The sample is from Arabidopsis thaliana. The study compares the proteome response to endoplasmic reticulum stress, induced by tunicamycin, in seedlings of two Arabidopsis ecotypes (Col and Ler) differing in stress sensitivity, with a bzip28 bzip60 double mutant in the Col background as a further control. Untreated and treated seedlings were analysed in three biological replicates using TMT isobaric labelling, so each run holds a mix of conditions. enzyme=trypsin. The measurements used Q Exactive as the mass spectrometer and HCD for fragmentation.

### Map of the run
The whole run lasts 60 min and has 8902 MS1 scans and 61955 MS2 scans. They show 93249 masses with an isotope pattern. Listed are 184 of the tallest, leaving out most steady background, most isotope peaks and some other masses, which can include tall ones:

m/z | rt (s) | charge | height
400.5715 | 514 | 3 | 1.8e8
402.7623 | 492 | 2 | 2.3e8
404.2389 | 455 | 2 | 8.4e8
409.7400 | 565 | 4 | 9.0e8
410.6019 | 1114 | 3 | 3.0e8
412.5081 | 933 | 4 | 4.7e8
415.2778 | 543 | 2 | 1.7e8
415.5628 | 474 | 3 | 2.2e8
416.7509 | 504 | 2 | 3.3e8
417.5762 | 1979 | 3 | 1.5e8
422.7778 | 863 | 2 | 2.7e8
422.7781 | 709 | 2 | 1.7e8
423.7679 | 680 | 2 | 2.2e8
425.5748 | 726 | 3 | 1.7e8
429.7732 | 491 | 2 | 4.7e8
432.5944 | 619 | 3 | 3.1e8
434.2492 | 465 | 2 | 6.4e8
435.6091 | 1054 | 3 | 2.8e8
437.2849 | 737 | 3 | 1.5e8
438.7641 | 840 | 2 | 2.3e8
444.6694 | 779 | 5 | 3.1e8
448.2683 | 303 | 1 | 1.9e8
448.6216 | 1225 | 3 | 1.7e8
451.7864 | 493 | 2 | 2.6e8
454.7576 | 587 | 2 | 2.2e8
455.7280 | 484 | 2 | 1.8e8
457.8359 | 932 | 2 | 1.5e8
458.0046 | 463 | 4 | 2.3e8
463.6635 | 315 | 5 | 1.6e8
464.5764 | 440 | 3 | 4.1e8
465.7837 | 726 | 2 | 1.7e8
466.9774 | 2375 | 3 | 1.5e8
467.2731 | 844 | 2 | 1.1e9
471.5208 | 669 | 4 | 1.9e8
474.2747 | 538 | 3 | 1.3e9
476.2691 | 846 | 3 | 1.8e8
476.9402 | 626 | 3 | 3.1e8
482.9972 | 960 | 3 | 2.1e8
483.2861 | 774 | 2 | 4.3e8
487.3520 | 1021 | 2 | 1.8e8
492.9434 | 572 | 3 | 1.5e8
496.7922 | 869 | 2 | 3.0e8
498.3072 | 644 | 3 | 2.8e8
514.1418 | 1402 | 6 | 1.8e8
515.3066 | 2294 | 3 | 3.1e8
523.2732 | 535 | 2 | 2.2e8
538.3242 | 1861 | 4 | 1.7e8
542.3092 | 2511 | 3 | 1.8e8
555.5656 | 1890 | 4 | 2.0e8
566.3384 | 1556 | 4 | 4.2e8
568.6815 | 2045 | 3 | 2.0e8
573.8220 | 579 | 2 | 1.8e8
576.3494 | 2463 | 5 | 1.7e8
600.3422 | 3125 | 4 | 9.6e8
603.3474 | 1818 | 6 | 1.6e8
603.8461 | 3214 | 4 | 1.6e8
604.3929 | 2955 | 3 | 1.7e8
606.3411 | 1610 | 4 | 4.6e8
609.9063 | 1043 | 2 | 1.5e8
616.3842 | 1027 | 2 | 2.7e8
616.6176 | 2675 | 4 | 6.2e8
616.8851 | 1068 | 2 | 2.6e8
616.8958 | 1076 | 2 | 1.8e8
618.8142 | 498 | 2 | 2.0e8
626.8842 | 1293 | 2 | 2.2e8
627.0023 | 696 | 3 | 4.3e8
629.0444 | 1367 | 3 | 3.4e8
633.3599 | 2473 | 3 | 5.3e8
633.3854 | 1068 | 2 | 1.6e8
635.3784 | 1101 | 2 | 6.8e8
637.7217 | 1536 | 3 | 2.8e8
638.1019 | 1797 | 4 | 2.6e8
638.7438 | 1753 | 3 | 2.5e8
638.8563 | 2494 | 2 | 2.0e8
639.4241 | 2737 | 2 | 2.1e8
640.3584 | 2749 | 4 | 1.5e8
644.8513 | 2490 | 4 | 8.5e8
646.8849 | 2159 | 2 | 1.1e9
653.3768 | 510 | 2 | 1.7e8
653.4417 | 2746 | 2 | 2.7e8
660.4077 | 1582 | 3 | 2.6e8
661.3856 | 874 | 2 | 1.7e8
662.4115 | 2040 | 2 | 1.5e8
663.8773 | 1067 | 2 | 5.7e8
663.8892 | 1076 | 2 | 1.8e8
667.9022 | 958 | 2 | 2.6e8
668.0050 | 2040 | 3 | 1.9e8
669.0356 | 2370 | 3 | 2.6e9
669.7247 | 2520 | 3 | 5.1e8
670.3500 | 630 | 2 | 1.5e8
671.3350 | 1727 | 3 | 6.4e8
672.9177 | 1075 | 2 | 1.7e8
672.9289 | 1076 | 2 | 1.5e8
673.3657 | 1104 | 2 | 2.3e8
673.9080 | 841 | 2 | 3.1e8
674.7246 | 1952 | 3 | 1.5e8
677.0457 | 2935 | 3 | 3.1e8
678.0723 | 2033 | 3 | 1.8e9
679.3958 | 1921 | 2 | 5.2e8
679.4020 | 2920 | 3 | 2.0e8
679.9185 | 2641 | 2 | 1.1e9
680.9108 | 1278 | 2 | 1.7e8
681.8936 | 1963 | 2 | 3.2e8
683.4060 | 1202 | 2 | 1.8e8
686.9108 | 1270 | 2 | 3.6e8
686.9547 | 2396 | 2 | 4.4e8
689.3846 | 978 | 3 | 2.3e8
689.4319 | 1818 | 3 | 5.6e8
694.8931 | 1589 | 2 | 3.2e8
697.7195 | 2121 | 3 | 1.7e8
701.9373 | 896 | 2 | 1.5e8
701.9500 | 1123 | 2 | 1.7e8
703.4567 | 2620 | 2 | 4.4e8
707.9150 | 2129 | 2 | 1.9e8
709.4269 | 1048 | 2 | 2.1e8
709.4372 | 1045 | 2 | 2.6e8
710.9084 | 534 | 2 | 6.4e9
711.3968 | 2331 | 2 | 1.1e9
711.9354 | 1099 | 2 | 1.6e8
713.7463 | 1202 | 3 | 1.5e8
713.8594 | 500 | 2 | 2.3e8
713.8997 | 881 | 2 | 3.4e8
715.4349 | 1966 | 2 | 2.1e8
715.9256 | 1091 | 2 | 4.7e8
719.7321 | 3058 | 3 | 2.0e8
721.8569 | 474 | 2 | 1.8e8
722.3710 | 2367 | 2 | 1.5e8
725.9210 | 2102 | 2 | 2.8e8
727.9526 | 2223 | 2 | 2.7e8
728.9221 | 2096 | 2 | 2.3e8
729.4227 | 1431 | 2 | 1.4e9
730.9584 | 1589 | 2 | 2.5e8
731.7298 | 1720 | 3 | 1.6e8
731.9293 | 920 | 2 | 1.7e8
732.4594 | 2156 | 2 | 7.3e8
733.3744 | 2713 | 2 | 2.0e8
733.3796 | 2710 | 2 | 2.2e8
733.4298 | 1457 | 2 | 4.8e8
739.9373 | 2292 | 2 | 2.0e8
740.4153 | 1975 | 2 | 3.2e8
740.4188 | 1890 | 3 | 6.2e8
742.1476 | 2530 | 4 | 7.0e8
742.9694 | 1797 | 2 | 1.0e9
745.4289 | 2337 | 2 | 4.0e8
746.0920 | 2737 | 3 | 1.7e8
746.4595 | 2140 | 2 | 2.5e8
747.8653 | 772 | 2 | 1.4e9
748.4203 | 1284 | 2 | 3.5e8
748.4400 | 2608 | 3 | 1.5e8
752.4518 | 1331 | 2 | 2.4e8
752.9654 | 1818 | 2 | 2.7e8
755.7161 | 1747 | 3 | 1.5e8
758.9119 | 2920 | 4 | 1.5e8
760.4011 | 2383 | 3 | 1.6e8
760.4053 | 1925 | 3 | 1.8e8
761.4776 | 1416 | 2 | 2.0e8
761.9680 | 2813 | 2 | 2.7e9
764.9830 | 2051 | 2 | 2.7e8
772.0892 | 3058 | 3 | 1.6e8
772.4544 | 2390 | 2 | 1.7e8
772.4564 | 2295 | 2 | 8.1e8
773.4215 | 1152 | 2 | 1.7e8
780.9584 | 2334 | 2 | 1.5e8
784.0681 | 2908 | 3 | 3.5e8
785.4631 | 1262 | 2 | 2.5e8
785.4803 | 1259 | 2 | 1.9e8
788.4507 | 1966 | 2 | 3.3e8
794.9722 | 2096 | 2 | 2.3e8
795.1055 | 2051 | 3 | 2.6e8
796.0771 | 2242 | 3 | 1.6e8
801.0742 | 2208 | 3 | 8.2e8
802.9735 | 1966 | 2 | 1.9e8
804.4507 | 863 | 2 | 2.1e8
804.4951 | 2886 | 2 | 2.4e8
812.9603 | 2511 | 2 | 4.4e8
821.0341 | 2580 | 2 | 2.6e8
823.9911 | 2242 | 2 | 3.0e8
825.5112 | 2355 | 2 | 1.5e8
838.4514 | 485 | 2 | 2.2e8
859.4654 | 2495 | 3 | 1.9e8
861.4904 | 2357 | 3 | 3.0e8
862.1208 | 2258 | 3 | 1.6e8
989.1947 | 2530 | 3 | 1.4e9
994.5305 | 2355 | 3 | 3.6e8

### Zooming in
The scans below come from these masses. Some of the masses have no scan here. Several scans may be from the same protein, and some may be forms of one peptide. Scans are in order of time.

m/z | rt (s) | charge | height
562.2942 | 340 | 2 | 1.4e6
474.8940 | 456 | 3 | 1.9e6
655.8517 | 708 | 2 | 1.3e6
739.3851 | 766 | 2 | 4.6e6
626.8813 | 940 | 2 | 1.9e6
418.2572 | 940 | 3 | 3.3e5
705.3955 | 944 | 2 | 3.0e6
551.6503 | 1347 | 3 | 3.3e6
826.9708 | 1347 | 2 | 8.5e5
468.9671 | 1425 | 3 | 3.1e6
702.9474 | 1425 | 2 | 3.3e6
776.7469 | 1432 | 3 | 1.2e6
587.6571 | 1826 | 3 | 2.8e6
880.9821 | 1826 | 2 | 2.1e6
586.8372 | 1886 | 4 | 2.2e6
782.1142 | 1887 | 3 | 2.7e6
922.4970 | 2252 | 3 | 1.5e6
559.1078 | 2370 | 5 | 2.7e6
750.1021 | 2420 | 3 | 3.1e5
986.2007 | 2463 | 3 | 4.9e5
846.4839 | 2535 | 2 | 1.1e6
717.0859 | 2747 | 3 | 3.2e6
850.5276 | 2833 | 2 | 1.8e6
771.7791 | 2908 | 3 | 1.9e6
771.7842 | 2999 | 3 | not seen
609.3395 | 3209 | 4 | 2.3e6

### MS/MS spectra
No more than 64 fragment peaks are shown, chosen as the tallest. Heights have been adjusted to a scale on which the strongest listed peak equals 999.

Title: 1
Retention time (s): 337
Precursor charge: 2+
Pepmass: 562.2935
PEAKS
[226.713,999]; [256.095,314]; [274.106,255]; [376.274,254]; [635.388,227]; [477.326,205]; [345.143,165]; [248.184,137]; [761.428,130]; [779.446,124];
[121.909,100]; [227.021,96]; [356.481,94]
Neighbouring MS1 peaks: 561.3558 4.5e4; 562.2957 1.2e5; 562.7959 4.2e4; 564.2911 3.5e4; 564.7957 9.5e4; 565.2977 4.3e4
Proposed peptide: [Acetyl]-SSGAGSGTTK[TMT6plex] (prob. 90%)
Source protein: Probable histone H2AXb (At1g54690, Q9S9K7)
Annotated peaks:
ion	m/z
y1 +K[TMT6plex]	376.274
y2 +T	477.326
y4 +GT	635.388
y6 +GS	779.446
b3 +[Acetyl]-SSG	274.106
b4 +A	345.143
y6-H2O	761.428
b3-H2O	256.095

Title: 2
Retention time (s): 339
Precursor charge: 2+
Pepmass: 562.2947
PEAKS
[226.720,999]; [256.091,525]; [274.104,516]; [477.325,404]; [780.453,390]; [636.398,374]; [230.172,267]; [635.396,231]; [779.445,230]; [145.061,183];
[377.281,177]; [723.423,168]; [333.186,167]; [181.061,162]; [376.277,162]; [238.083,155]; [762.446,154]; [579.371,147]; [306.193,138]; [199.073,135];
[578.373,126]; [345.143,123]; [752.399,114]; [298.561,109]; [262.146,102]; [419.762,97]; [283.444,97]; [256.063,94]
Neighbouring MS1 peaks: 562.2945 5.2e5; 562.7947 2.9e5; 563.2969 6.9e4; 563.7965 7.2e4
The same precursor as scan 1 and at about the same time. The peaks in common include that scan's b3, b4, y1, y2, y4 and y6.
Proposed peptide: [Acetyl]-SSGAGSGTTK[TMT6plex] (prob. 90%)
Source protein: Probable histone H2AXb (At1g54690, Q9S9K7)
Annotated peaks:
ion	m/z
y1 +K[TMT6plex]	376.277
y2 +T	477.325
y3 +T	578.373
y4 +G	635.396
y6 +GS	779.445
b3 +[Acetyl]-SSG	274.104
b4 +A	345.143
b2-H2O	199.073
b3-H2O	256.091
intact tag	230.172

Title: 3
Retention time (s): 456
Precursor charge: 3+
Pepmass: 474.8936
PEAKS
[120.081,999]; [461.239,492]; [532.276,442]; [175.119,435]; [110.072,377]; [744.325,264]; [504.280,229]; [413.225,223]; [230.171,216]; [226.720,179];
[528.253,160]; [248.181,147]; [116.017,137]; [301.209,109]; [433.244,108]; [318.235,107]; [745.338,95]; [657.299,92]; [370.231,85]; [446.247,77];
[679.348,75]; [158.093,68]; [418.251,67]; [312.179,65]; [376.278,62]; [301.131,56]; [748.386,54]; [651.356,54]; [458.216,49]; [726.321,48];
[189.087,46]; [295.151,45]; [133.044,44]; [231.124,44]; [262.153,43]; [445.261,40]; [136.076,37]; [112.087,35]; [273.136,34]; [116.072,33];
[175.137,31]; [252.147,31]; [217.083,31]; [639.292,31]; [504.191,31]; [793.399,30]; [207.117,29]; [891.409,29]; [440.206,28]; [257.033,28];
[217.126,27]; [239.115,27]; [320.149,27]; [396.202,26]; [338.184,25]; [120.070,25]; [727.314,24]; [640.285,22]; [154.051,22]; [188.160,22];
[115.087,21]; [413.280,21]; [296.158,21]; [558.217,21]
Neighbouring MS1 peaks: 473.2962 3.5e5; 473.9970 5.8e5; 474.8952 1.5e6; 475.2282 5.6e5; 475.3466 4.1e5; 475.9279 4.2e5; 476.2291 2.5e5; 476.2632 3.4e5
Proposed peptide: [TMT6plex]-AC[Carbamidomethyl]AFSEDTHR (prob. 90%)
Source protein: Serine-threonine kinase receptor-associated protein (XIW1, Q9XI22)
Annotated peaks:
ion	m/z
y1 +R	175.119
y2 +H	312.179
y3 +T	413.225
y3++	207.117
y4 +D	528.253
y5 +E	657.299
y6 +S	744.325
y7 +F	891.409
b1 +[TMT6plex]-A	301.209
b2 +C[Carbamidomethyl]	461.239
b3 +A	532.276
b4 +F	679.348
y1-NH3	158.093
y2-NH3	295.151
y3-NH3	396.202
y5-H2O	639.292
y5-H2O++	320.149
y6-H2O	726.321
y6-NH3	727.314
a2	433.244
a3	504.280
a4	651.356
int(SE-CO)	189.087
int(SE)	217.083
int(TH)	239.115
Imm-H	110.072
Imm-R-NH3	112.087
Imm-F	120.081
Imm-C(cam)	133.044
intact tag	230.171
y2-NH3 iso1	296.158
y5-H2O iso1	640.285
y6 iso1	745.338

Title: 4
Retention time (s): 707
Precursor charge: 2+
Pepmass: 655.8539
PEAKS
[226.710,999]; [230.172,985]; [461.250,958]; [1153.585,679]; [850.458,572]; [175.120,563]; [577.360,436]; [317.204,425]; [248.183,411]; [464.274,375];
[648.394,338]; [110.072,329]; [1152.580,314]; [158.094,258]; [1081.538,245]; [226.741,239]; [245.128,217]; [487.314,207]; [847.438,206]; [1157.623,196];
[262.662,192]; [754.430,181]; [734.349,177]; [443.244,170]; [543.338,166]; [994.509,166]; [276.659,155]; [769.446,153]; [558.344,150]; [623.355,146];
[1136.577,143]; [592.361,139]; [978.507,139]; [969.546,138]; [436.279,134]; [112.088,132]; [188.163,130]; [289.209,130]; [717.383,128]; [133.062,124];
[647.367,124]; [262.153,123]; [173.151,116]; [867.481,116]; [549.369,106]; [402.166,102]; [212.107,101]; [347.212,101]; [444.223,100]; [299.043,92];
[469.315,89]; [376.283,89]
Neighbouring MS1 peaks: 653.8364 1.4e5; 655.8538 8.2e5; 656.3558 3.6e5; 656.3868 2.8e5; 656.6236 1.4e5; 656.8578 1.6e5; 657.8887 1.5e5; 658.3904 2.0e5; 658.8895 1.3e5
Proposed peptide: [TMT6plex]-SFIASDQASR (prob. 99%)
Source protein: Uncharacterized protein (C24_LOCUS10670, A0A5S9X6U9)
Annotated peaks:
ion	m/z
y1 +R	175.120
y2 +S	262.153
y4 +QA	461.250
y7 +ASD	734.349
y8 +I	847.438
y9 +F	994.509
b1 +[TMT6plex]-S	317.204
b2 +F	464.274
b3 +I	577.360
b4 +A	648.394
b6 +SD	850.458
b7 +Q	978.507
b9 +AS	1136.577
y1-NH3	158.094
y2-NH3	245.128
y4-H2O	443.244
y4-NH3	444.223
a1	289.209
a2	436.279
a3	549.369
int(ASDQ)	402.166
Imm-R-NH3	112.088
intact tag	230.172

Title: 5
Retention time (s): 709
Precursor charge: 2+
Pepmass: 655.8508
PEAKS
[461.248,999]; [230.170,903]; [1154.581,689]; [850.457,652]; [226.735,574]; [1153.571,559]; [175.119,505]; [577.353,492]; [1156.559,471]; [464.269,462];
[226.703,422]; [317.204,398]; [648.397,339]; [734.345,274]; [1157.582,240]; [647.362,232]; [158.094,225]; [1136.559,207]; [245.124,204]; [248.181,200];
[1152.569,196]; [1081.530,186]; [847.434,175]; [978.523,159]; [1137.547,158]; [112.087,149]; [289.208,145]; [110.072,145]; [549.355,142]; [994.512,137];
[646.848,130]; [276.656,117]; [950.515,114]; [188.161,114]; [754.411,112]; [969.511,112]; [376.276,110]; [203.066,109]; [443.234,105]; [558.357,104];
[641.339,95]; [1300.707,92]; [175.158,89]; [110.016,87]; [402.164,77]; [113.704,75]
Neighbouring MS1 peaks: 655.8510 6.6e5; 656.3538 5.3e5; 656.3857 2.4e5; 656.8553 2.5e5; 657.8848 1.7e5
Same precursor as scan 4 and at about the same time. Recurring here: that scan's b6, b7, b9, y1, y4, y7, y8 and y9.
Proposed peptide: [TMT6plex]-SFIASDQASR (prob. 90%)
Source protein: Uncharacterized protein (C24_LOCUS10670, A0A5S9X6U9)
Annotated peaks:
ion	m/z
y1 +R	175.119
y4 +QAS	461.248
y7 +ASD	734.345
y8 +I	847.434
y9 +F	994.512
b1 +[TMT6plex]-S	317.204
b2 +F	464.269
b3 +I	577.353
b4 +A	648.397
b6 +SD	850.457
b7 +Q	978.523
b9 +AS	1136.559
y1-NH3	158.094
y2-NH3	245.124
y4-H2O	443.234
a1	289.208
a3	549.355
a7	950.515
p-H2O++	646.848
int(SD)	203.066
int(ASDQ)	402.164
Imm-R-NH3	112.087
intact tag	230.170
b9 iso1	1137.547

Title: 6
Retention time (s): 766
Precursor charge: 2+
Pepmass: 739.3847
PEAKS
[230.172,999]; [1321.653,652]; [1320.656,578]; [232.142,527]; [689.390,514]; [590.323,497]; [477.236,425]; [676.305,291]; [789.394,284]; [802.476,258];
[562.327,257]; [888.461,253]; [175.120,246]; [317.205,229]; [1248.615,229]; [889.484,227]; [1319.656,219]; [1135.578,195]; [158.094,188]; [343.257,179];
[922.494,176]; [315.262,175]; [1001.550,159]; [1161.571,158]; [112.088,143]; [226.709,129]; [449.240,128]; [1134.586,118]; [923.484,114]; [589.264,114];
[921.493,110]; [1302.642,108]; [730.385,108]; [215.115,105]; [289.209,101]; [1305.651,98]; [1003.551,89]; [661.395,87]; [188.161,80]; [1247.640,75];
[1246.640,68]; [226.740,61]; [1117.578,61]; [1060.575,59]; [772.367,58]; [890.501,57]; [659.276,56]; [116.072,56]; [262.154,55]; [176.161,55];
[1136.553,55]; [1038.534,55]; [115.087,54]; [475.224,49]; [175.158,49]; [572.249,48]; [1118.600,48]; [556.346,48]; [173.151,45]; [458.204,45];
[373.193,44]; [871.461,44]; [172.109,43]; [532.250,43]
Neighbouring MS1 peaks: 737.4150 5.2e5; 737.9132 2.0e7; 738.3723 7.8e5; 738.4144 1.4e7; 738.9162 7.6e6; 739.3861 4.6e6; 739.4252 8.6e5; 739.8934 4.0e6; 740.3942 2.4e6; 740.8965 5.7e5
Proposed peptide: [TMT6plex]-SC[Carbamidomethyl]IVLSGGGGEGR (prob. 90%)
Source protein: SEC12-like protein 2 (STL2P, Q39221)
Annotated peaks:
ion	m/z
y1 +R	175.120
y2 +G	232.142
y5 +GGE	475.224
y6 +G	532.250
y8 +SG	676.305
y9 +L	789.394
y10 +V	888.461
y11 +I	1001.550
y12 +C[Carbamidomethyl]	1161.571
b1 +[TMT6plex]-S	317.205
b2 +C[Carbamidomethyl]	477.236
b3 +I	590.323
b4 +V	689.390
b5 +L	802.476
b8 +SGG	1003.551
b9 +G	1060.575
b11 +GE	1246.640
y1-NH3	158.094
y2-NH3	215.115
y5-NH3	458.204
y7-NH3	572.249
y8-NH3	659.276
y9-NH3	772.367
a1	289.209
a2	449.240
a3	562.327
a4	661.395
p-H2O++	730.385
int(C[Carbamidomethyl]IV)	373.193
Imm-R-NH3	112.088
intact tag	230.172
b11 iso1	1247.640

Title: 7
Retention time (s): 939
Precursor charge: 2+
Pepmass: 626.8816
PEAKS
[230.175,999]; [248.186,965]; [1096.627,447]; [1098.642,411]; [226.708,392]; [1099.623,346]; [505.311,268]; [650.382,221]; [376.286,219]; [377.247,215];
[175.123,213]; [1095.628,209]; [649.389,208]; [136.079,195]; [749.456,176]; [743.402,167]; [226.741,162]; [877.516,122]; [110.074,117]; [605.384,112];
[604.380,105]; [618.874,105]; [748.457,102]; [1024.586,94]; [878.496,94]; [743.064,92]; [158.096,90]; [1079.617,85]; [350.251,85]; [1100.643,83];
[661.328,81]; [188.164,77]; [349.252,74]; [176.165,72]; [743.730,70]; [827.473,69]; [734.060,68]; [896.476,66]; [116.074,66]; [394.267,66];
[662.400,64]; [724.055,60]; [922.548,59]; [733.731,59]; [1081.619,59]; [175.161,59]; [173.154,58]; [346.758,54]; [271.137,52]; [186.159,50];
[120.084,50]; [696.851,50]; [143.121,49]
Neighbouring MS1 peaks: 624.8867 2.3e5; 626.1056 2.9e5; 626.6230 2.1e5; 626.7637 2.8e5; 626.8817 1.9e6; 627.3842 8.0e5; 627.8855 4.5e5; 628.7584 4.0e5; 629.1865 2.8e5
Proposed peptide: [TMT6plex]-FQVGSEK[TMT6plex] (prob. 85%)
Source protein: Uncharacterized protein (C24_LOCUS15404, A0A5S9XJW3)
Annotated peaks:
ion	m/z
y1 +K[TMT6plex]	376.286
y4 +GSE	649.389
y5 +V	748.457
b1 +[TMT6plex]-F	377.247
b2 +Q	505.311
b3 +V	604.380
a1	349.252
Imm-F	120.084
intact tag	230.175

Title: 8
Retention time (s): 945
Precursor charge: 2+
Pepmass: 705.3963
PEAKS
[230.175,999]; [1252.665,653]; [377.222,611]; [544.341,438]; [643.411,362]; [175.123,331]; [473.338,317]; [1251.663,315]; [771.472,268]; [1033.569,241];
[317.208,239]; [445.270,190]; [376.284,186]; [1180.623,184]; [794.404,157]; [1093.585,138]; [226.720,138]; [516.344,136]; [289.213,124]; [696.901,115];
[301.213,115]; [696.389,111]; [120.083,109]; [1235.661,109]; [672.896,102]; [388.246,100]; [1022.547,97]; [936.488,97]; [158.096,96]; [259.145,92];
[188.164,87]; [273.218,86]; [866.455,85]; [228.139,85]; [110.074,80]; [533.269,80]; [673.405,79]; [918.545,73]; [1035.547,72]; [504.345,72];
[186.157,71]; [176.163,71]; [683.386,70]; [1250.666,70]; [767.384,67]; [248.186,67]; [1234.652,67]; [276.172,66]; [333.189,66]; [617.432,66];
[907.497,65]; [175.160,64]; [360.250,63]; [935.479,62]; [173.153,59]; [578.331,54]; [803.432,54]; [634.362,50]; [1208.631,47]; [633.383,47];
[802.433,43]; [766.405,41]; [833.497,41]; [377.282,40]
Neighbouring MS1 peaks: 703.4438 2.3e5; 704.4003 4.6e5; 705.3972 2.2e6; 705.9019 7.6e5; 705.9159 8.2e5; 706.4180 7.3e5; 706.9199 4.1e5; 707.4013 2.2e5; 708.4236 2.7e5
Proposed peptide: [TMT6plex]-SAGVVQFDTTR (prob. 99%)
Source protein: Topless-related protein 2 (TPR2, Q9LRZ0)
Annotated peaks:
ion	m/z
y1 +R	175.123
y2 +T	276.172
y3 +T	377.222
y6 +QFD	767.384
y7 +V	866.455
y9 +GV	1022.547
y10 +A	1093.585
b1 +[TMT6plex]-S	317.208
b2 +A	388.246
b3 +G	445.270
b4 +V	544.341
b5 +V	643.411
b6 +Q	771.472
b7 +F	918.545
b8 +D	1033.569
b10 +TT	1235.661
y1-NH3	158.096
y2-NH3	259.145
a1	289.213
a2	360.250
a4	516.344
p-H2O++	696.389
int(VQ)	228.139
Imm-F	120.083
intact tag	230.175
p-H2O++ iso1	696.901

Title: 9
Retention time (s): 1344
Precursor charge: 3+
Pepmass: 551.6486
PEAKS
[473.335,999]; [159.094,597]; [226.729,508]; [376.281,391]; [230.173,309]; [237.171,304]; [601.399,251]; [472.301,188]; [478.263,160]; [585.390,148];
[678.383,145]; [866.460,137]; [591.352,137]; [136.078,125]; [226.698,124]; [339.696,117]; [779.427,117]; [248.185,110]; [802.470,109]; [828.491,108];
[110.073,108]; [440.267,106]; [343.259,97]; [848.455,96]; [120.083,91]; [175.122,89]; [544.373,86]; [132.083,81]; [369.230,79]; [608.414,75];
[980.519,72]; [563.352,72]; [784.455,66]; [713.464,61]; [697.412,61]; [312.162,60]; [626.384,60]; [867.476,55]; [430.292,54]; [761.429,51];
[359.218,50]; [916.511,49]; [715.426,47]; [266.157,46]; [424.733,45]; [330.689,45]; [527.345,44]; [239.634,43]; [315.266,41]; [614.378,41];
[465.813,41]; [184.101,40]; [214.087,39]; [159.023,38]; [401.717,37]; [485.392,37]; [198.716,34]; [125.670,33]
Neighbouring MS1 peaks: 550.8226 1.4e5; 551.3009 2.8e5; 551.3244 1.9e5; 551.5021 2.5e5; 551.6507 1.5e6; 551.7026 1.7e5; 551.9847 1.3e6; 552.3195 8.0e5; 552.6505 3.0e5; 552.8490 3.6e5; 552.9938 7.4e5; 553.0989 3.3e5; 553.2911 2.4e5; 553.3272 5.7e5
Proposed peptide: [TMT6plex]-TM[Oxidation]ISTSWGAPK[TMT6plex] (prob. 99%)
Source protein: Selenium-binding protein 1 (SBP1, O23264) (or a close relative)
Annotated peaks:
ion	m/z
y1 +K[TMT6plex]	376.281
y2 +P	473.335
y2++	237.171
y3 +A	544.373
y4 +G	601.399
b2 +[TMT6plex]-TM[Oxidation]	478.263
b3 +I	591.352
b4 +S	678.383
b5 +T	779.427
b6 +S	866.460
y3-NH3	527.345
b4-CH4SO	614.378
b5-CH4SO	715.426
b6-CH4SO	802.470
b6-H2O	848.455
a3	563.352
Imm-W	159.094
intact tag	230.173
b6 iso1	867.476
Likely interfering peptide: [TMT6plex]-ELLQDEASVAPPR (3+), giving y1 175.122, y3 369.230, y4 440.267, b2 472.301, b3 585.390, y7 697.412

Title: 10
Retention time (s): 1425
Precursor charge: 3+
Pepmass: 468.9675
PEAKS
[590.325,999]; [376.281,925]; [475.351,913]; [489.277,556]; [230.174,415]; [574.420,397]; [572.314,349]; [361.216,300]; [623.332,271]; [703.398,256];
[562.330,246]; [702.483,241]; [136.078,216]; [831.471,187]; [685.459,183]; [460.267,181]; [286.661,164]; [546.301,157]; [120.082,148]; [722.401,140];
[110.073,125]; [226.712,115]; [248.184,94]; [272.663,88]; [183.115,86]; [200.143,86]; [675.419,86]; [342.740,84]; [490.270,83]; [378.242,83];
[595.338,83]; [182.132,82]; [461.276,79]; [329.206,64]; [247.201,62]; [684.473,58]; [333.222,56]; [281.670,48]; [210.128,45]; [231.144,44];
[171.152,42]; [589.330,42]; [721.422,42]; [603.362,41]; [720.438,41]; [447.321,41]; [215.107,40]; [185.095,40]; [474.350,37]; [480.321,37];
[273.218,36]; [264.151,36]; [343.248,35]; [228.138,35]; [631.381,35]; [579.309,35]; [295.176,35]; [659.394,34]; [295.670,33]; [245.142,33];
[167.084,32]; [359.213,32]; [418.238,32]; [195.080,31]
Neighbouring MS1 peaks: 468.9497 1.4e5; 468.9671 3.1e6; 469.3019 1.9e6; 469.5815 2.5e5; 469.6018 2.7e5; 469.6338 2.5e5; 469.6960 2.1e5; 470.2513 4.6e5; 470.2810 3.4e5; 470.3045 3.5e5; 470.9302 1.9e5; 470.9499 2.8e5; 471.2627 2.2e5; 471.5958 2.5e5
Proposed peptide: [TMT6plex]-MQTIQVVK[TMT6plex] (prob. 99%)
Source protein: SEC12-like protein 2 (STL2P, Q39221)
Annotated peaks:
ion	m/z
y1 +K[TMT6plex]	376.281
y2 +V	475.351
y3 +V	574.420
y4 +Q	702.483
b1 +[TMT6plex]-M	361.216
b2 +Q	489.277
b3 +T	590.325
b5 +IQ	831.471
y4-H2O	684.473
y4-NH3	685.459
b3-H2O	572.314
a1	333.222
a2	461.276
a3	562.330
int(QV-CO)	200.143
int(QV)	228.138
intact tag	230.174

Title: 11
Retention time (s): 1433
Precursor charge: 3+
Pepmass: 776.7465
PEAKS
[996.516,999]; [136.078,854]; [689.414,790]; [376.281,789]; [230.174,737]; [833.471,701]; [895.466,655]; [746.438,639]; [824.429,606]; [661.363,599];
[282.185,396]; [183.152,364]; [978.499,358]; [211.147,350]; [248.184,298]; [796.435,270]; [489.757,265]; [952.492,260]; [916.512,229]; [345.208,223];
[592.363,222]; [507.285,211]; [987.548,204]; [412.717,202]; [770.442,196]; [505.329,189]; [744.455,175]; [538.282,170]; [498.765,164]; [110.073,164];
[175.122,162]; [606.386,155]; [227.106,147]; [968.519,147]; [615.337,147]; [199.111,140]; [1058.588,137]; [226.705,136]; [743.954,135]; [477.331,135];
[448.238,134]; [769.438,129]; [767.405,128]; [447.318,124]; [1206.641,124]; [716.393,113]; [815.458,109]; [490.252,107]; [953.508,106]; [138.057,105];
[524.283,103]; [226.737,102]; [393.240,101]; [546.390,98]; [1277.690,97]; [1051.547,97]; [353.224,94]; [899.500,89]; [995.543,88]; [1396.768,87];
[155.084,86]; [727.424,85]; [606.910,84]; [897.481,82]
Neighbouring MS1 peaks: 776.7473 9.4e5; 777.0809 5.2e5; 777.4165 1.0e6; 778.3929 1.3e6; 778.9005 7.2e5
Proposed peptide: [TMT6plex]-YGGPGYATPLAAM[Oxidation]SGPSEK[TMT6plex] (prob. 99%)
Source protein: Selenium-binding protein 1 (SBP1, O23264)
Annotated peaks:
ion	m/z
y1 +K[TMT6plex]	376.281
y2 +E	505.329
y3 +S	592.363
y4 +P	689.414
y4++	345.208
y5 +G	746.438
y6 +S	833.471
y8 +AM[Oxidation]	1051.547
b1 +[TMT6plex]-Y	393.240
b3 +GG	507.285
b5 +PG	661.363
b6 +Y	824.429
b7 +A	895.466
b8 +T	996.516
b11 +PLA	1277.690
y6-H2O	815.458
y7-CH4SO	916.512
y8-CH4SO	987.548
y9-CH4SO	1058.588
b8-H2O	978.499
a6	796.435
a8	968.519
int(GP)	155.084
int(PL-CO)	183.152
int(TP)	199.111
int(PL)	211.147
int(PLA)	282.185
int(PLAA)	353.224
Imm-Y	136.078
intact tag	230.174

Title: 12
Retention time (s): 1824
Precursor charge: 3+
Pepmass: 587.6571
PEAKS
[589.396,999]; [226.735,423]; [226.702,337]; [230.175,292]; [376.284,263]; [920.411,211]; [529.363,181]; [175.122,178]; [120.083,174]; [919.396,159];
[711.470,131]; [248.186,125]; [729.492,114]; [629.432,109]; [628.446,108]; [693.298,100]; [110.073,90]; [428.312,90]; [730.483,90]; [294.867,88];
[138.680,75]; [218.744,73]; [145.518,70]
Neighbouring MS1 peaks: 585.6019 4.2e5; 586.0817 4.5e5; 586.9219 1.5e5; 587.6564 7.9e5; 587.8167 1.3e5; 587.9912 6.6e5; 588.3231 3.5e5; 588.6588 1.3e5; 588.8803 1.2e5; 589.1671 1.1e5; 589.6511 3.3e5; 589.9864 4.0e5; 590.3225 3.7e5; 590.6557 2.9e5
Proposed peptide: [TMT6plex]-VVTVTLPEEEMER (prob. 99%)
Source protein: Protein ECERIFERUM 26 (CER26, Q9SVM9)
Annotated peaks:
ion	m/z
y1 +R	175.122
y5	693.298
y7 +PE	919.396
b2 +[TMT6plex]-VV	428.312
b3 +T	529.363
b4 +V	628.446
b5 +T	729.492
b5-H2O	711.470
intact tag	230.175
b5 iso1	730.483

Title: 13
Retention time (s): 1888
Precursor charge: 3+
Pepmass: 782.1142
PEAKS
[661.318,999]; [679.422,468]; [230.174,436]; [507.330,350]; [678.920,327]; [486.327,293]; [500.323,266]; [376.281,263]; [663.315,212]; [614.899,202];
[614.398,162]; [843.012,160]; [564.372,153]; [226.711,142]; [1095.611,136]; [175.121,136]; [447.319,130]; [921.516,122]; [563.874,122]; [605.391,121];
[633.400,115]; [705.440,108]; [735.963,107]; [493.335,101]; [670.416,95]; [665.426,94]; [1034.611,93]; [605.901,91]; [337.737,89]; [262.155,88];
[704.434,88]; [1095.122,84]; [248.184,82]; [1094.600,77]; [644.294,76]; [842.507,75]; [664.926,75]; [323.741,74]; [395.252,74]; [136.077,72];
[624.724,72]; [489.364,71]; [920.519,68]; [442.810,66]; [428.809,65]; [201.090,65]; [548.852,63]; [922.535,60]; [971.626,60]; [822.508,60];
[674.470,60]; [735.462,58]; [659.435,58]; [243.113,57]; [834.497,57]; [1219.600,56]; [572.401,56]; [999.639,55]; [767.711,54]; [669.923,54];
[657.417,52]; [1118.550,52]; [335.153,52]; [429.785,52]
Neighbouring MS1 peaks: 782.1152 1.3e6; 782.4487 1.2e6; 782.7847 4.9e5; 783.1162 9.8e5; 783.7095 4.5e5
Proposed peptide: [TMT6plex]-SK[TMT6plex]PLELTEIVDPTQC[Carbamidomethyl]R (prob. 99%)
Source protein: Topless-related protein 2 (TPR2, Q9LRZ0)
Annotated peaks:
ion	m/z
y1 +R	175.121
y2 +C[Carbamidomethyl]	335.153
y5 +PTQ	661.318
b2 +[TMT6plex]-SK[TMT6plex]	674.470
b2++	337.737
b4++ +PL	442.810
b5++ +E	507.330
b6++ +L	563.874
b7++ +T	614.398
b8++ +E	678.920
b9++ +I	735.462
b11++ +VD	842.507
y5-NH3	644.294
b7-H2O++	605.391
intact tag	230.174
b6++ iso1	564.372
b7-H2O++ iso1	605.901
b7++ iso1	614.899
b8++ iso1	679.422

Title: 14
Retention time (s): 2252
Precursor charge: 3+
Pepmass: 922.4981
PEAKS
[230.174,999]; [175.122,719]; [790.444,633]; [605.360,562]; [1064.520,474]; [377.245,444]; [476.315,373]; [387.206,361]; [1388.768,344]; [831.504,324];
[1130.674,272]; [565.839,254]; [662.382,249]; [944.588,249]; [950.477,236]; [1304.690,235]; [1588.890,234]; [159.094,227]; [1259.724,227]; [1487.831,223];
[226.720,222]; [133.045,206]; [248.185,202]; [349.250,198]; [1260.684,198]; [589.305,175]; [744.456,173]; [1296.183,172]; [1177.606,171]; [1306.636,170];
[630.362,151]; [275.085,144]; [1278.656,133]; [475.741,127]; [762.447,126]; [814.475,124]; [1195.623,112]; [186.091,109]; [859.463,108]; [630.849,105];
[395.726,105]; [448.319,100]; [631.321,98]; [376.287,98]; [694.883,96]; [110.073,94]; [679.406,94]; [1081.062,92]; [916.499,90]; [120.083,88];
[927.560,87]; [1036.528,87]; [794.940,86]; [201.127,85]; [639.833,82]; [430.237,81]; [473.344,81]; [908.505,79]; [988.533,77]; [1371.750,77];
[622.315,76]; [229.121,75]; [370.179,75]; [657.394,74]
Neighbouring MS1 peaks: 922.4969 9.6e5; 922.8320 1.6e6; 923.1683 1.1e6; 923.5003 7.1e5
Proposed peptide: [TMT6plex]-FVEGQC[Carbamidomethyl]NLTVEEWLSK[TMT6plex]PDR (prob. 99%)
Source protein: Protein ECERIFERUM 26 (CER26, Q9SVM9)
Annotated peaks:
ion	m/z
y1 +R	175.122
y3 +PD	387.206
y5 +SK[TMT6plex]	831.504
y6 +L	944.588
y7 +W	1130.674
y7++	565.839
y8 +E	1259.724
y8++	630.362
y9 +E	1388.768
y9++	694.883
y10 +V	1487.831
y11 +T	1588.890
y11++	794.940
y13++ +NL	908.505
y14++ +C[Carbamidomethyl]	988.533
y16++ +GQ	1081.062
b1 +[TMT6plex]-F	377.245
b2 +V	476.315
b3 +E	605.360
b4 +G	662.382
b5 +Q	790.444
b6 +C[Carbamidomethyl]	950.477
b7 +N	1064.520
b8 +L	1177.606
b9 +T	1278.656
b18++	1296.183
y3-NH3	370.179
y5-NH3	814.475
y6-NH3	927.560
a1	349.250
a2	448.319
a5	762.447
a7	1036.528
p-H2O+++	916.499
int(GQ)	186.091
int(TV)	201.127
int(VE)	229.121
int(C[Carbamidomethyl]N)	275.085
int(SK[TMT6plex]PD)	657.394
Imm-F	120.083
Imm-C(cam)	133.045
Imm-W	159.094
intact tag	230.174

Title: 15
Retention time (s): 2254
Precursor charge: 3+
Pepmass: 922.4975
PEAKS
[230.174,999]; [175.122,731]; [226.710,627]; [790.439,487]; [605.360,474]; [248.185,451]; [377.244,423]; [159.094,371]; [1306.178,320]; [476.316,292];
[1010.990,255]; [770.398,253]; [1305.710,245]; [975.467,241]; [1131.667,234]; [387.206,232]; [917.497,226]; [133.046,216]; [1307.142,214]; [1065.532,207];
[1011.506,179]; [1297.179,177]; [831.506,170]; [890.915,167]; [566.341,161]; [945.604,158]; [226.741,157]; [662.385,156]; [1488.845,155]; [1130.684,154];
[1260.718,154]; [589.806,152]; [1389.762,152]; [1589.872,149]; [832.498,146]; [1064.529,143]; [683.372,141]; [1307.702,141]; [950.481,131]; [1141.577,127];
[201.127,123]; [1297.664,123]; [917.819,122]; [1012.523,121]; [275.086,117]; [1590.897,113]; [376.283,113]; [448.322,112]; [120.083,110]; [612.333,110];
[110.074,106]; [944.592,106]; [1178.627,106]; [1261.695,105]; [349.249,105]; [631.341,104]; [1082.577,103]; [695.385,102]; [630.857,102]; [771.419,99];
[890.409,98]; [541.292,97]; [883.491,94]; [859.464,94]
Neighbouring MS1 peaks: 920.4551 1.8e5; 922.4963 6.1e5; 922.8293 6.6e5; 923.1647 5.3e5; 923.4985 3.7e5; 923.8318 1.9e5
Same precursor as scan 14 and at about the same time. Shared peaks include scan 14's b5, b6, b7, y1, y3, y5, y6 and y7.
Proposed peptide: [TMT6plex]-FVEGQC[Carbamidomethyl]NLTVEEWLSK[TMT6plex]PDR (prob. 99%)
Source protein: Protein ECERIFERUM 26 (CER26, Q9SVM9)
Annotated peaks:
ion	m/z
y1 +R	175.122
y3 +PD	387.206
y5 +SK[TMT6plex]	831.506
y6 +L	944.592
y7 +W	1130.684
b1 +[TMT6plex]-F	377.244
b2 +V	476.316
b3 +E	605.360
b4 +G	662.385
b5 +Q	790.439
b6 +C[Carbamidomethyl]	950.481
b7 +N	1064.529
a1	349.249
a2	448.322
Imm-F	120.083
Imm-C(cam)	133.046
Imm-W	159.094
intact tag	230.174
y5 iso1	832.498

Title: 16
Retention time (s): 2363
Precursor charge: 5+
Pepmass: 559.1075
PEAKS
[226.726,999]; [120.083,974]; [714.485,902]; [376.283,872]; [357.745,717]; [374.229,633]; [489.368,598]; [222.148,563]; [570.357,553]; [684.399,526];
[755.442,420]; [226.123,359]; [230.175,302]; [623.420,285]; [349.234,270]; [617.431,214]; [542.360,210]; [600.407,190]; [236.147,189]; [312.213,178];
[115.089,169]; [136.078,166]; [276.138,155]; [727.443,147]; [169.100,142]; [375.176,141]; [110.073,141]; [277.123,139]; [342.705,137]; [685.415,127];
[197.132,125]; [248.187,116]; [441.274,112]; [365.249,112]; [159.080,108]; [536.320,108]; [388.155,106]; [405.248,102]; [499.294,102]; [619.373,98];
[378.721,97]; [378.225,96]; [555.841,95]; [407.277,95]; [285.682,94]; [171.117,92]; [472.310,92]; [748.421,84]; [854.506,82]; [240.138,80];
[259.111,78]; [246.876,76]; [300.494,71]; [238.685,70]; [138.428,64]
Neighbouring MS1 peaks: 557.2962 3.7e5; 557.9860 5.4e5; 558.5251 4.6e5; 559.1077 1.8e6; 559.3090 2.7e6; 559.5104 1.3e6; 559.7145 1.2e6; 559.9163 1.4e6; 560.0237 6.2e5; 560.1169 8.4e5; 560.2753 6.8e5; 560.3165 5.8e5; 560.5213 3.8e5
Proposed peptide: [TMT6plex]-GSPVNAVGEDGNTFQFEVPQIK[TMT6plex] (prob. 90%)
Source protein: a variant or close relative of Selenium-binding protein 1 (SBP1, O23264)
Annotated peaks:
ion	m/z
y1 +K[TMT6plex]	376.283
y2 +I	489.368
y3 +Q	617.431
y4 +P	714.485
y4++	357.745
y5++ +V	407.277
b2 +[TMT6plex]-GS	374.229
b4 +PV	570.357
b5 +N	684.399
b6 +A	755.442
b7 +V	854.506
y3-NH3	600.407
y4-NH3++	349.234
a4	542.360
a6	727.443
int(AV)	171.117
int(PV)	197.132
int(PQ)	226.123
int(FE-H2O)	259.111
int(FQ)	276.138
int(FE)	277.123
int(DGNT)	388.155
Imm-F	120.083
intact tag	230.175

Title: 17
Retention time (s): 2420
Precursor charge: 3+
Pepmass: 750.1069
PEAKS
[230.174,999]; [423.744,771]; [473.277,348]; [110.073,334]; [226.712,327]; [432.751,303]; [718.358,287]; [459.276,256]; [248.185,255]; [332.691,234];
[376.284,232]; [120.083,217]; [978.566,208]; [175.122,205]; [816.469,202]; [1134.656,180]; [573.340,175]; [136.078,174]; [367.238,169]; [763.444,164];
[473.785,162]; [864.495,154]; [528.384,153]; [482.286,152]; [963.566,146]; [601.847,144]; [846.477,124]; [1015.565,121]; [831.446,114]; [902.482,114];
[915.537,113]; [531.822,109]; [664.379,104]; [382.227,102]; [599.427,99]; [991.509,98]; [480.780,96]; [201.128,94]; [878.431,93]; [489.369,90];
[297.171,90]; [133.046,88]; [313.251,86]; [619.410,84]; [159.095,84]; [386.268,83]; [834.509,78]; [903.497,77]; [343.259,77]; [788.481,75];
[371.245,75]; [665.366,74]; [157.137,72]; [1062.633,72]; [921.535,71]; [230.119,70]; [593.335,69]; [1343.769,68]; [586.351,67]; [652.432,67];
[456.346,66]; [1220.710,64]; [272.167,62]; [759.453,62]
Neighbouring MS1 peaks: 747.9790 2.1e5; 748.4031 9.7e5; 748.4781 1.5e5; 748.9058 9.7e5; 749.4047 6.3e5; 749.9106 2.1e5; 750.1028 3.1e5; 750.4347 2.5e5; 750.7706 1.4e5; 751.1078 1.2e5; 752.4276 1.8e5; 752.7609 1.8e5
Proposed peptide: [TMT6plex]-LLYTNSGVGVLALGSN[Deamidated]GVQR (prob. 85%)
Source protein: Topless-related protein 2 (TPR2, Q9LRZ0)
Annotated peaks:
ion	m/z
y1 +R	175.122
y4 +GVQ	459.276
y7 +GSN[Deamidated]	718.358
y8 +L	831.446
y9 +A	902.482
y10 +L	1015.565
y14++	664.379
b1 +[TMT6plex]-L	343.259
b2 +L	456.346
b3 +Y	619.410
b5 +TN	834.509
b6 +S	921.535
b7 +G	978.566
b9 +VG	1134.656
Imm-Y	136.078
intact tag	230.174
y9 iso1	903.497

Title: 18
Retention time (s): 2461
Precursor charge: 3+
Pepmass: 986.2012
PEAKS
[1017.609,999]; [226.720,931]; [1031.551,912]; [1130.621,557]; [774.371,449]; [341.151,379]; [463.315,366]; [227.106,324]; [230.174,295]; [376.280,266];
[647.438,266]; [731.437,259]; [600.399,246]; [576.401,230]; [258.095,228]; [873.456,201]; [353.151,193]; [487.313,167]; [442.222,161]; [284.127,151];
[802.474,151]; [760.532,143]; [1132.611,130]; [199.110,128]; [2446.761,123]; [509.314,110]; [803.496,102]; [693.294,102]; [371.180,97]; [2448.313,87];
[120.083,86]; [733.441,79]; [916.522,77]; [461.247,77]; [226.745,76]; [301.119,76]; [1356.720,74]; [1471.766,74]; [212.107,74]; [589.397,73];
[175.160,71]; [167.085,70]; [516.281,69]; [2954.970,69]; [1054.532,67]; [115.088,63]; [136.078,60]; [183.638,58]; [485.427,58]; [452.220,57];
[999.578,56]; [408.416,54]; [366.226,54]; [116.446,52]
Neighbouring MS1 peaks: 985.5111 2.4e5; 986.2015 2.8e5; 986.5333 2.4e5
Proposed peptide: [TMT6plex]-SGLLMANDVPENPEGSVPC[Carbamidomethyl]IALSK[TMT6plex] (prob. 99%)
Source protein: Topless-related protein 2 (TPR2, Q9LRZ0)
Annotated peaks:
ion	m/z
y1 +K[TMT6plex]	376.280
y2 +S	463.315
y3 +L	576.401
y4 +A	647.438
y5 +I	760.532
y7 +PC[Carbamidomethyl]	1017.609
y7++	509.314
b3 +[TMT6plex]-SGL	487.313
b4 +L	600.399
b5 +M	731.437
b6 +A	802.474
b7 +N	916.522
b8 +D	1031.551
b9 +V	1130.621
b11 +PE	1356.720
int(PE-CO)	199.110
int(NP)	212.107
int(PE)	227.106
int(PC[Carbamidomethyl])	258.095
int(PEG)	284.127
int(AND)	301.119
int(PEN)	341.151
int(PC[Carbamidomethyl]I)	371.180
int(PC[Carbamidomethyl]IA)	442.222
intact tag	230.174

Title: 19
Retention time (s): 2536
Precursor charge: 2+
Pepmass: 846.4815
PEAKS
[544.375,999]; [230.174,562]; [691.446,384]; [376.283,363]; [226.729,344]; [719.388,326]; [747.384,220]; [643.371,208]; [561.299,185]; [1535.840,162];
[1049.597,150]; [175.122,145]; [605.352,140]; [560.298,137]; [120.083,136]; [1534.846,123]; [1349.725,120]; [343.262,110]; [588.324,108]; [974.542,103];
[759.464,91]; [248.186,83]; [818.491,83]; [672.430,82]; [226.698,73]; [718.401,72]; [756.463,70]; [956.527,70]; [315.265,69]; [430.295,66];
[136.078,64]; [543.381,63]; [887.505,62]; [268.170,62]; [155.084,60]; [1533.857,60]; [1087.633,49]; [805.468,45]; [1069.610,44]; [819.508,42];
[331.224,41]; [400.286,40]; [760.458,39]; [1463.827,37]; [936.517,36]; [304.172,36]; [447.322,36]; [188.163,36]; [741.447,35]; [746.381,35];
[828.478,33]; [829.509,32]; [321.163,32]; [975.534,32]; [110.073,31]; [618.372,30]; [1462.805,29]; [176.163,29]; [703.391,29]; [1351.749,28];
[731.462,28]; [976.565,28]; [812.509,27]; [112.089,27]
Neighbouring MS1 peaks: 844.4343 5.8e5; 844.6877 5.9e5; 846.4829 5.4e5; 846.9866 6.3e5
Proposed peptide: [TMT6plex]-LGGADLMSIPGLYR (prob. 99%)
Source protein: Synaptotagmin-1 (SYT1, Q9SKR2)
Annotated peaks:
ion	m/z
y1 +R	175.122
y5	605.352
y7 +SI	805.468
y8 +M	936.517
y9 +L	1049.597
y13	1349.725
b1 +[TMT6plex]-L	343.262
b2 +G	400.286
b5 +GAD	643.371
b6 +L	756.463
b7 +M	887.505
b8 +S	974.542
b9 +I	1087.633
y2-NH3	321.163
y5-NH3	588.324
b8-H2O	956.527
b9-H2O	1069.610
a1	315.265
int(IPG)	268.170
Imm-R-NH3	112.089
Imm-Y	136.078
intact tag	230.174
b8 iso1	975.534

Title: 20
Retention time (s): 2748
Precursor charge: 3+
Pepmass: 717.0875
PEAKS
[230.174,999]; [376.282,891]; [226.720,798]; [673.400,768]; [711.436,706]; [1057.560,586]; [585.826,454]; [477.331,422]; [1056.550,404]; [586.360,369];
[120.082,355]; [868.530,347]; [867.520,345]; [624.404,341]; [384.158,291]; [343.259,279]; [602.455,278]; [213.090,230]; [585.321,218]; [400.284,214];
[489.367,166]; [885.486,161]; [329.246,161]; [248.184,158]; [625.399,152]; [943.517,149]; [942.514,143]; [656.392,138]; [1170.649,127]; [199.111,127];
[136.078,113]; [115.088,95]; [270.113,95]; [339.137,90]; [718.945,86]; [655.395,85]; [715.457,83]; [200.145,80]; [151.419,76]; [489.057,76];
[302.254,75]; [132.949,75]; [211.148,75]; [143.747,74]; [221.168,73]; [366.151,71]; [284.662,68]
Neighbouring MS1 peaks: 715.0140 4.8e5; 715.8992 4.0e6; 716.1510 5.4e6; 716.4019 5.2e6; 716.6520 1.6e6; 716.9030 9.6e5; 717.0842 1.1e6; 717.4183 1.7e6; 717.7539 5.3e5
Proposed peptide: [TMT6plex]-VAWSPDGNLLGVSFTK[TMT6plex] (prob. 99%)
Source protein: Topless-related protein 2 (TPR2, Q9LRZ0)
Annotated peaks:
ion	m/z
y1 +K[TMT6plex]	376.282
y2 +T	477.331
y3 +F	624.404
y4 +S	711.436
y6 +GV	867.520
b1 +[TMT6plex]-V	329.246
b2 +A	400.284
b3 +W	586.360
b4 +S	673.400
b6 +PD	885.486
b7 +G	942.514
b8 +N	1056.550
b4-H2O	655.395
int(PD)	213.090
int(PDG)	270.113
int(PDGN)	384.158
Imm-F	120.082
intact tag	230.174
y3 iso1	625.399
y6 iso1	868.530
b7 iso1	943.517

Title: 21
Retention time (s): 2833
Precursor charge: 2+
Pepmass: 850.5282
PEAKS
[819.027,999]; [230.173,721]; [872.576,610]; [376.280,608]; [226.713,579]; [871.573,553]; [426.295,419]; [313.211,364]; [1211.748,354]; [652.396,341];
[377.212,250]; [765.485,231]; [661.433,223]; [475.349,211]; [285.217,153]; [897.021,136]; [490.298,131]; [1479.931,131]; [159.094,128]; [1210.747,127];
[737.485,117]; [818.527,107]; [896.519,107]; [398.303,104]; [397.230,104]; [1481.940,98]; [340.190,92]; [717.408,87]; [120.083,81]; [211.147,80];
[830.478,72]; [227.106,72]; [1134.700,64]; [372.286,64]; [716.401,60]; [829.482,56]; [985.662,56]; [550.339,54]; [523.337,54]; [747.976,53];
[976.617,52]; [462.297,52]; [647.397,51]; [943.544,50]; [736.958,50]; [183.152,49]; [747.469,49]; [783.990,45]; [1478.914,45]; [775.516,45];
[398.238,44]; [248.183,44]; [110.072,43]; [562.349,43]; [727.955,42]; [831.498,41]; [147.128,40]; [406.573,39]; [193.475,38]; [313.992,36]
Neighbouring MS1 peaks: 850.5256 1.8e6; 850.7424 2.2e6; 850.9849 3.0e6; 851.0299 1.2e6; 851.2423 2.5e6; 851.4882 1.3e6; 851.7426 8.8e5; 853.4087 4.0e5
Proposed peptide: [TMT6plex]-M[Oxidation]LPEIPLWVK[TMT6plex] (prob. 99%)
Source protein: Synaptotagmin-1 (SYT1, Q9SKR2)
Annotated peaks:
ion	m/z
y1 +K[TMT6plex]	376.280
y2 +V	475.349
y3 +W	661.433
y5 +PL	871.573
y8 +PEI	1210.747
b1 +[TMT6plex]-M[Oxidation]	377.212
b2 +L	490.298
b4 +PE	716.401
b5 +I	829.482
b2-CH4SO	426.295
b4-CH4SO	652.396
b5-CH4SO	765.485
a2	462.297
p-CH4SO++	818.527
int(LPE)	340.190
int(PLW)	397.230
int(PEIPL)	550.339
Imm-W	159.094
intact tag	230.173
int(PLW) iso1	398.238
y5 iso1	872.576

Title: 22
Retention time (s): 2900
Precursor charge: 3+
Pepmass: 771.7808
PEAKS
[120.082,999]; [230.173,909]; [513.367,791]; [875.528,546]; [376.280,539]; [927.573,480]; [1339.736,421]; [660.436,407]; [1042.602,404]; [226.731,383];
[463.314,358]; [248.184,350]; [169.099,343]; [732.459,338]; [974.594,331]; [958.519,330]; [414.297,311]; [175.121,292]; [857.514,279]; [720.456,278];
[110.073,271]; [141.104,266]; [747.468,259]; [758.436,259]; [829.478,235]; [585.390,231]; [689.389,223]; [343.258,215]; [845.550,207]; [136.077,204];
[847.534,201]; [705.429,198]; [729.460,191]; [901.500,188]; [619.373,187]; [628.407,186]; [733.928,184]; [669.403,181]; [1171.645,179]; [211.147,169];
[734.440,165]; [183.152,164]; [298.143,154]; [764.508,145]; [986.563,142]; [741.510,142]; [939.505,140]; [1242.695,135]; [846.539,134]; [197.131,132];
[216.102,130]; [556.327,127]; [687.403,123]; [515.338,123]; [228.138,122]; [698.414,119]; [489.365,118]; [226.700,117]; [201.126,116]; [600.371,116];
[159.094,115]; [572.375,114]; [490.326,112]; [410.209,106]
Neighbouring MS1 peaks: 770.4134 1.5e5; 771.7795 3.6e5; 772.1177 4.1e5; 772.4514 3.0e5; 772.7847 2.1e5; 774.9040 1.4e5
Proposed peptide: [TMT6plex]-IAVFSQVPAEN[Deamidated]GELIQVLR (prob. 99%)
Source protein: 3-isopropylmalate dehydratase (AT9943_LOCUS9297, A0A7G2EJL0)
Annotated peaks:
ion	m/z
y1 +R	175.121
y4 +QVL	515.338
y6 +LI	741.510
y8 +GE	927.573
y9 +N[Deamidated]	1042.602
y10 +E	1171.645
y11 +A	1242.695
y12 +P	1339.736
b1 +[TMT6plex]-I	343.258
b2 +A	414.297
b3 +V	513.367
b4 +F	660.436
b5 +S	747.468
b6 +Q	875.528
b7 +V	974.594
b5-H2O	729.460
b6-H2O	857.514
a6	847.534
int(PA-CO)	141.104
int(PA)	169.099
int(VP)	197.131
int(SQ)	216.102
int(QV)	228.138
int(PAE)	298.143
Imm-F	120.082
intact tag	230.173

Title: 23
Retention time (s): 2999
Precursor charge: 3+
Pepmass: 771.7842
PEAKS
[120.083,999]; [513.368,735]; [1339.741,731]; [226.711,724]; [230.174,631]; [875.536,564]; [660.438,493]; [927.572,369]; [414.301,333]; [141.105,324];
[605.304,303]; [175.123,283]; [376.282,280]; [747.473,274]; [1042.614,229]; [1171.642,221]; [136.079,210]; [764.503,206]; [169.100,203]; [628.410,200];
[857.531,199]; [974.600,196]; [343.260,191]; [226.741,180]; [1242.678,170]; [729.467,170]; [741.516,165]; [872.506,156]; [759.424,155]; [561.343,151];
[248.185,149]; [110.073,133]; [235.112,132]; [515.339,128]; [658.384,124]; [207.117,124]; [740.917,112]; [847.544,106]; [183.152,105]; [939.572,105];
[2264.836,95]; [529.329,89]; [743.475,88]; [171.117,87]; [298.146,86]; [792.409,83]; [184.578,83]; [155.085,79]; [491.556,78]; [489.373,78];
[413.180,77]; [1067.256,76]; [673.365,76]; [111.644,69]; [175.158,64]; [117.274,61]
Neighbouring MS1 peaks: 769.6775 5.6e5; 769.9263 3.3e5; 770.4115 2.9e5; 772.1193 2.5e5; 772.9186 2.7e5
The same precursor as scan 22, but 2 min later. Shared peaks include scan 22's y1, y4, y6, y8, y9, y10, y11 and y12.
Proposed peptide: [TMT6plex]-IAVFSQVPAEN[Deamidated]GELIQVLR (prob. 99%)
Source protein: 3-isopropylmalate dehydratase (AT9943_LOCUS9297, A0A7G2EJL0)
Annotated peaks:
ion	m/z
y1 +R	175.123
y4 +QVL	515.339
y5 +I	628.410
y6 +L	741.516
y8 +GE	927.572
y9 +N[Deamidated]	1042.614
y10 +E	1171.642
y11 +A	1242.678
y12 +P	1339.741
b1 +[TMT6plex]-I	343.260
b2 +A	414.301
b3 +V	513.368
b4 +F	660.438
b5 +S	747.473
b6 +Q	875.536
b7 +V	974.600
b5-H2O	729.467
b6-H2O	857.531
a6	847.544
int(PA-CO)	141.105
int(PA)	169.100
int(AV)	171.117
int(FS-CO)	207.117
int(FS)	235.112
int(PAE)	298.146
int(PAEN[Deamidated])	413.180
Imm-F	120.083
intact tag	230.174

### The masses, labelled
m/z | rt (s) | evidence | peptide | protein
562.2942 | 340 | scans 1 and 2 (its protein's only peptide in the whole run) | [Acetyl]-SSGAGSGTTK[TMT6plex] | At1g54690 (rests on one peptide)
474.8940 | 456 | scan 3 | [TMT6plex]-AC[Carbamidomethyl]AFSEDTHR | XIW1
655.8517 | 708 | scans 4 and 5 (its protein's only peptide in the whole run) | [TMT6plex]-SFIASDQASR | Uncharacterized protein (A0A5S9X6U9) (rests on one peptide)
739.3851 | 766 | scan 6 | [TMT6plex]-SC[Carbamidomethyl]IVLSGGGGEGR | STL2P
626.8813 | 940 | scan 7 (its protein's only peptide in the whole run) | [TMT6plex]-FQVGSEK[TMT6plex] | Uncharacterized protein (A0A5S9XJW3) (rests on one peptide)
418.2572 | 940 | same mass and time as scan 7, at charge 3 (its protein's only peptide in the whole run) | [TMT6plex]-FQVGSEK[TMT6plex] | Uncharacterized protein (A0A5S9XJW3) (rests on one peptide)
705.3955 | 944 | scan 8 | [TMT6plex]-SAGVVQFDTTR | TPR2
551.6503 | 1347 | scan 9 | [TMT6plex]-TM[Oxidation]ISTSWGAPK[TMT6plex] | SBP1 (or a close relative)
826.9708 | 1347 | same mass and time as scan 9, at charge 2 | [TMT6plex]-TM[Oxidation]ISTSWGAPK[TMT6plex] | SBP1 (or a close relative)
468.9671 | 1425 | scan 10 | [TMT6plex]-MQTIQVVK[TMT6plex] | STL2P
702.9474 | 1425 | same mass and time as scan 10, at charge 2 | [TMT6plex]-MQTIQVVK[TMT6plex] | STL2P
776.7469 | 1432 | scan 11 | [TMT6plex]-YGGPGYATPLAAM[Oxidation]SGPSEK[TMT6plex] | SBP1
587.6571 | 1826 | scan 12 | [TMT6plex]-VVTVTLPEEEMER | CER26
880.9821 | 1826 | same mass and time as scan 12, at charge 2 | [TMT6plex]-VVTVTLPEEEMER | CER26
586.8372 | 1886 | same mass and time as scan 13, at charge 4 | [TMT6plex]-SK[TMT6plex]PLELTEIVDPTQC[Carbamidomethyl]R | TPR2
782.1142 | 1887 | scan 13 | [TMT6plex]-SK[TMT6plex]PLELTEIVDPTQC[Carbamidomethyl]R | TPR2
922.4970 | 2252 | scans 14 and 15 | [TMT6plex]-FVEGQC[Carbamidomethyl]NLTVEEWLSK[TMT6plex]PDR | CER26
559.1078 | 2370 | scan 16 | [TMT6plex]-GSPVNAVGEDGNTFQFEVPQIK[TMT6plex] | a variant or close relative of SBP1
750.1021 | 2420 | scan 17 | [TMT6plex]-LLYTNSGVGVLALGSN[Deamidated]GVQR | TPR2
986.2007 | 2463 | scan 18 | [TMT6plex]-SGLLMANDVPENPEGSVPC[Carbamidomethyl]IALSK[TMT6plex] | TPR2
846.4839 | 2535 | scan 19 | [TMT6plex]-LGGADLMSIPGLYR | SYT1
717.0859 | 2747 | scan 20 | [TMT6plex]-VAWSPDGNLLGVSFTK[TMT6plex] | TPR2
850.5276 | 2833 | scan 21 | [TMT6plex]-M[Oxidation]LPEIPLWVK[TMT6plex] | SYT1
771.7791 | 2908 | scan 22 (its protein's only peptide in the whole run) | [TMT6plex]-IAVFSQVPAEN[Deamidated]GELIQVLR | 3-isopropylmalate dehydratase (A0A7G2EJL0) (rests on one peptide)
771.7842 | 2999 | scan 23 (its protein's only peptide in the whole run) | [TMT6plex]-IAVFSQVPAEN[Deamidated]GELIQVLR | 3-isopropylmalate dehydratase (A0A7G2EJL0) (rests on one peptide)
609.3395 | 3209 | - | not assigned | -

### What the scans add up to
- Scans 6 and 10: 2 peptides of SEC12-like protein 2 (STL2P, Q39221). These scans cover residues 58-70 and 317-324 of its 393 residues.
- Scans 8, 13, 17, 18 and 20: 5 peptides of Topless-related protein 2 (TPR2, Q9LRZ0). These scans cover residues 415-430, 589-599, 739-754, 771-790 and 818-841 of its 1131 residues.
- Scans 9, 11 and 16: 3 peptides of Selenium-binding protein 1 (SBP1, O23264) or of its close relatives.
- Scans 12, 14 and 15: 2 peptides of Protein ECERIFERUM 26 (CER26, Q9SVM9). These scans cover residues 104-122 and 403-415 of its 428 residues.
- Scans 19 and 21: 2 peptides of Synaptotagmin-1 (SYT1, Q9SKR2). These scans cover residues 55-64 and 211-224 of its 541 residues.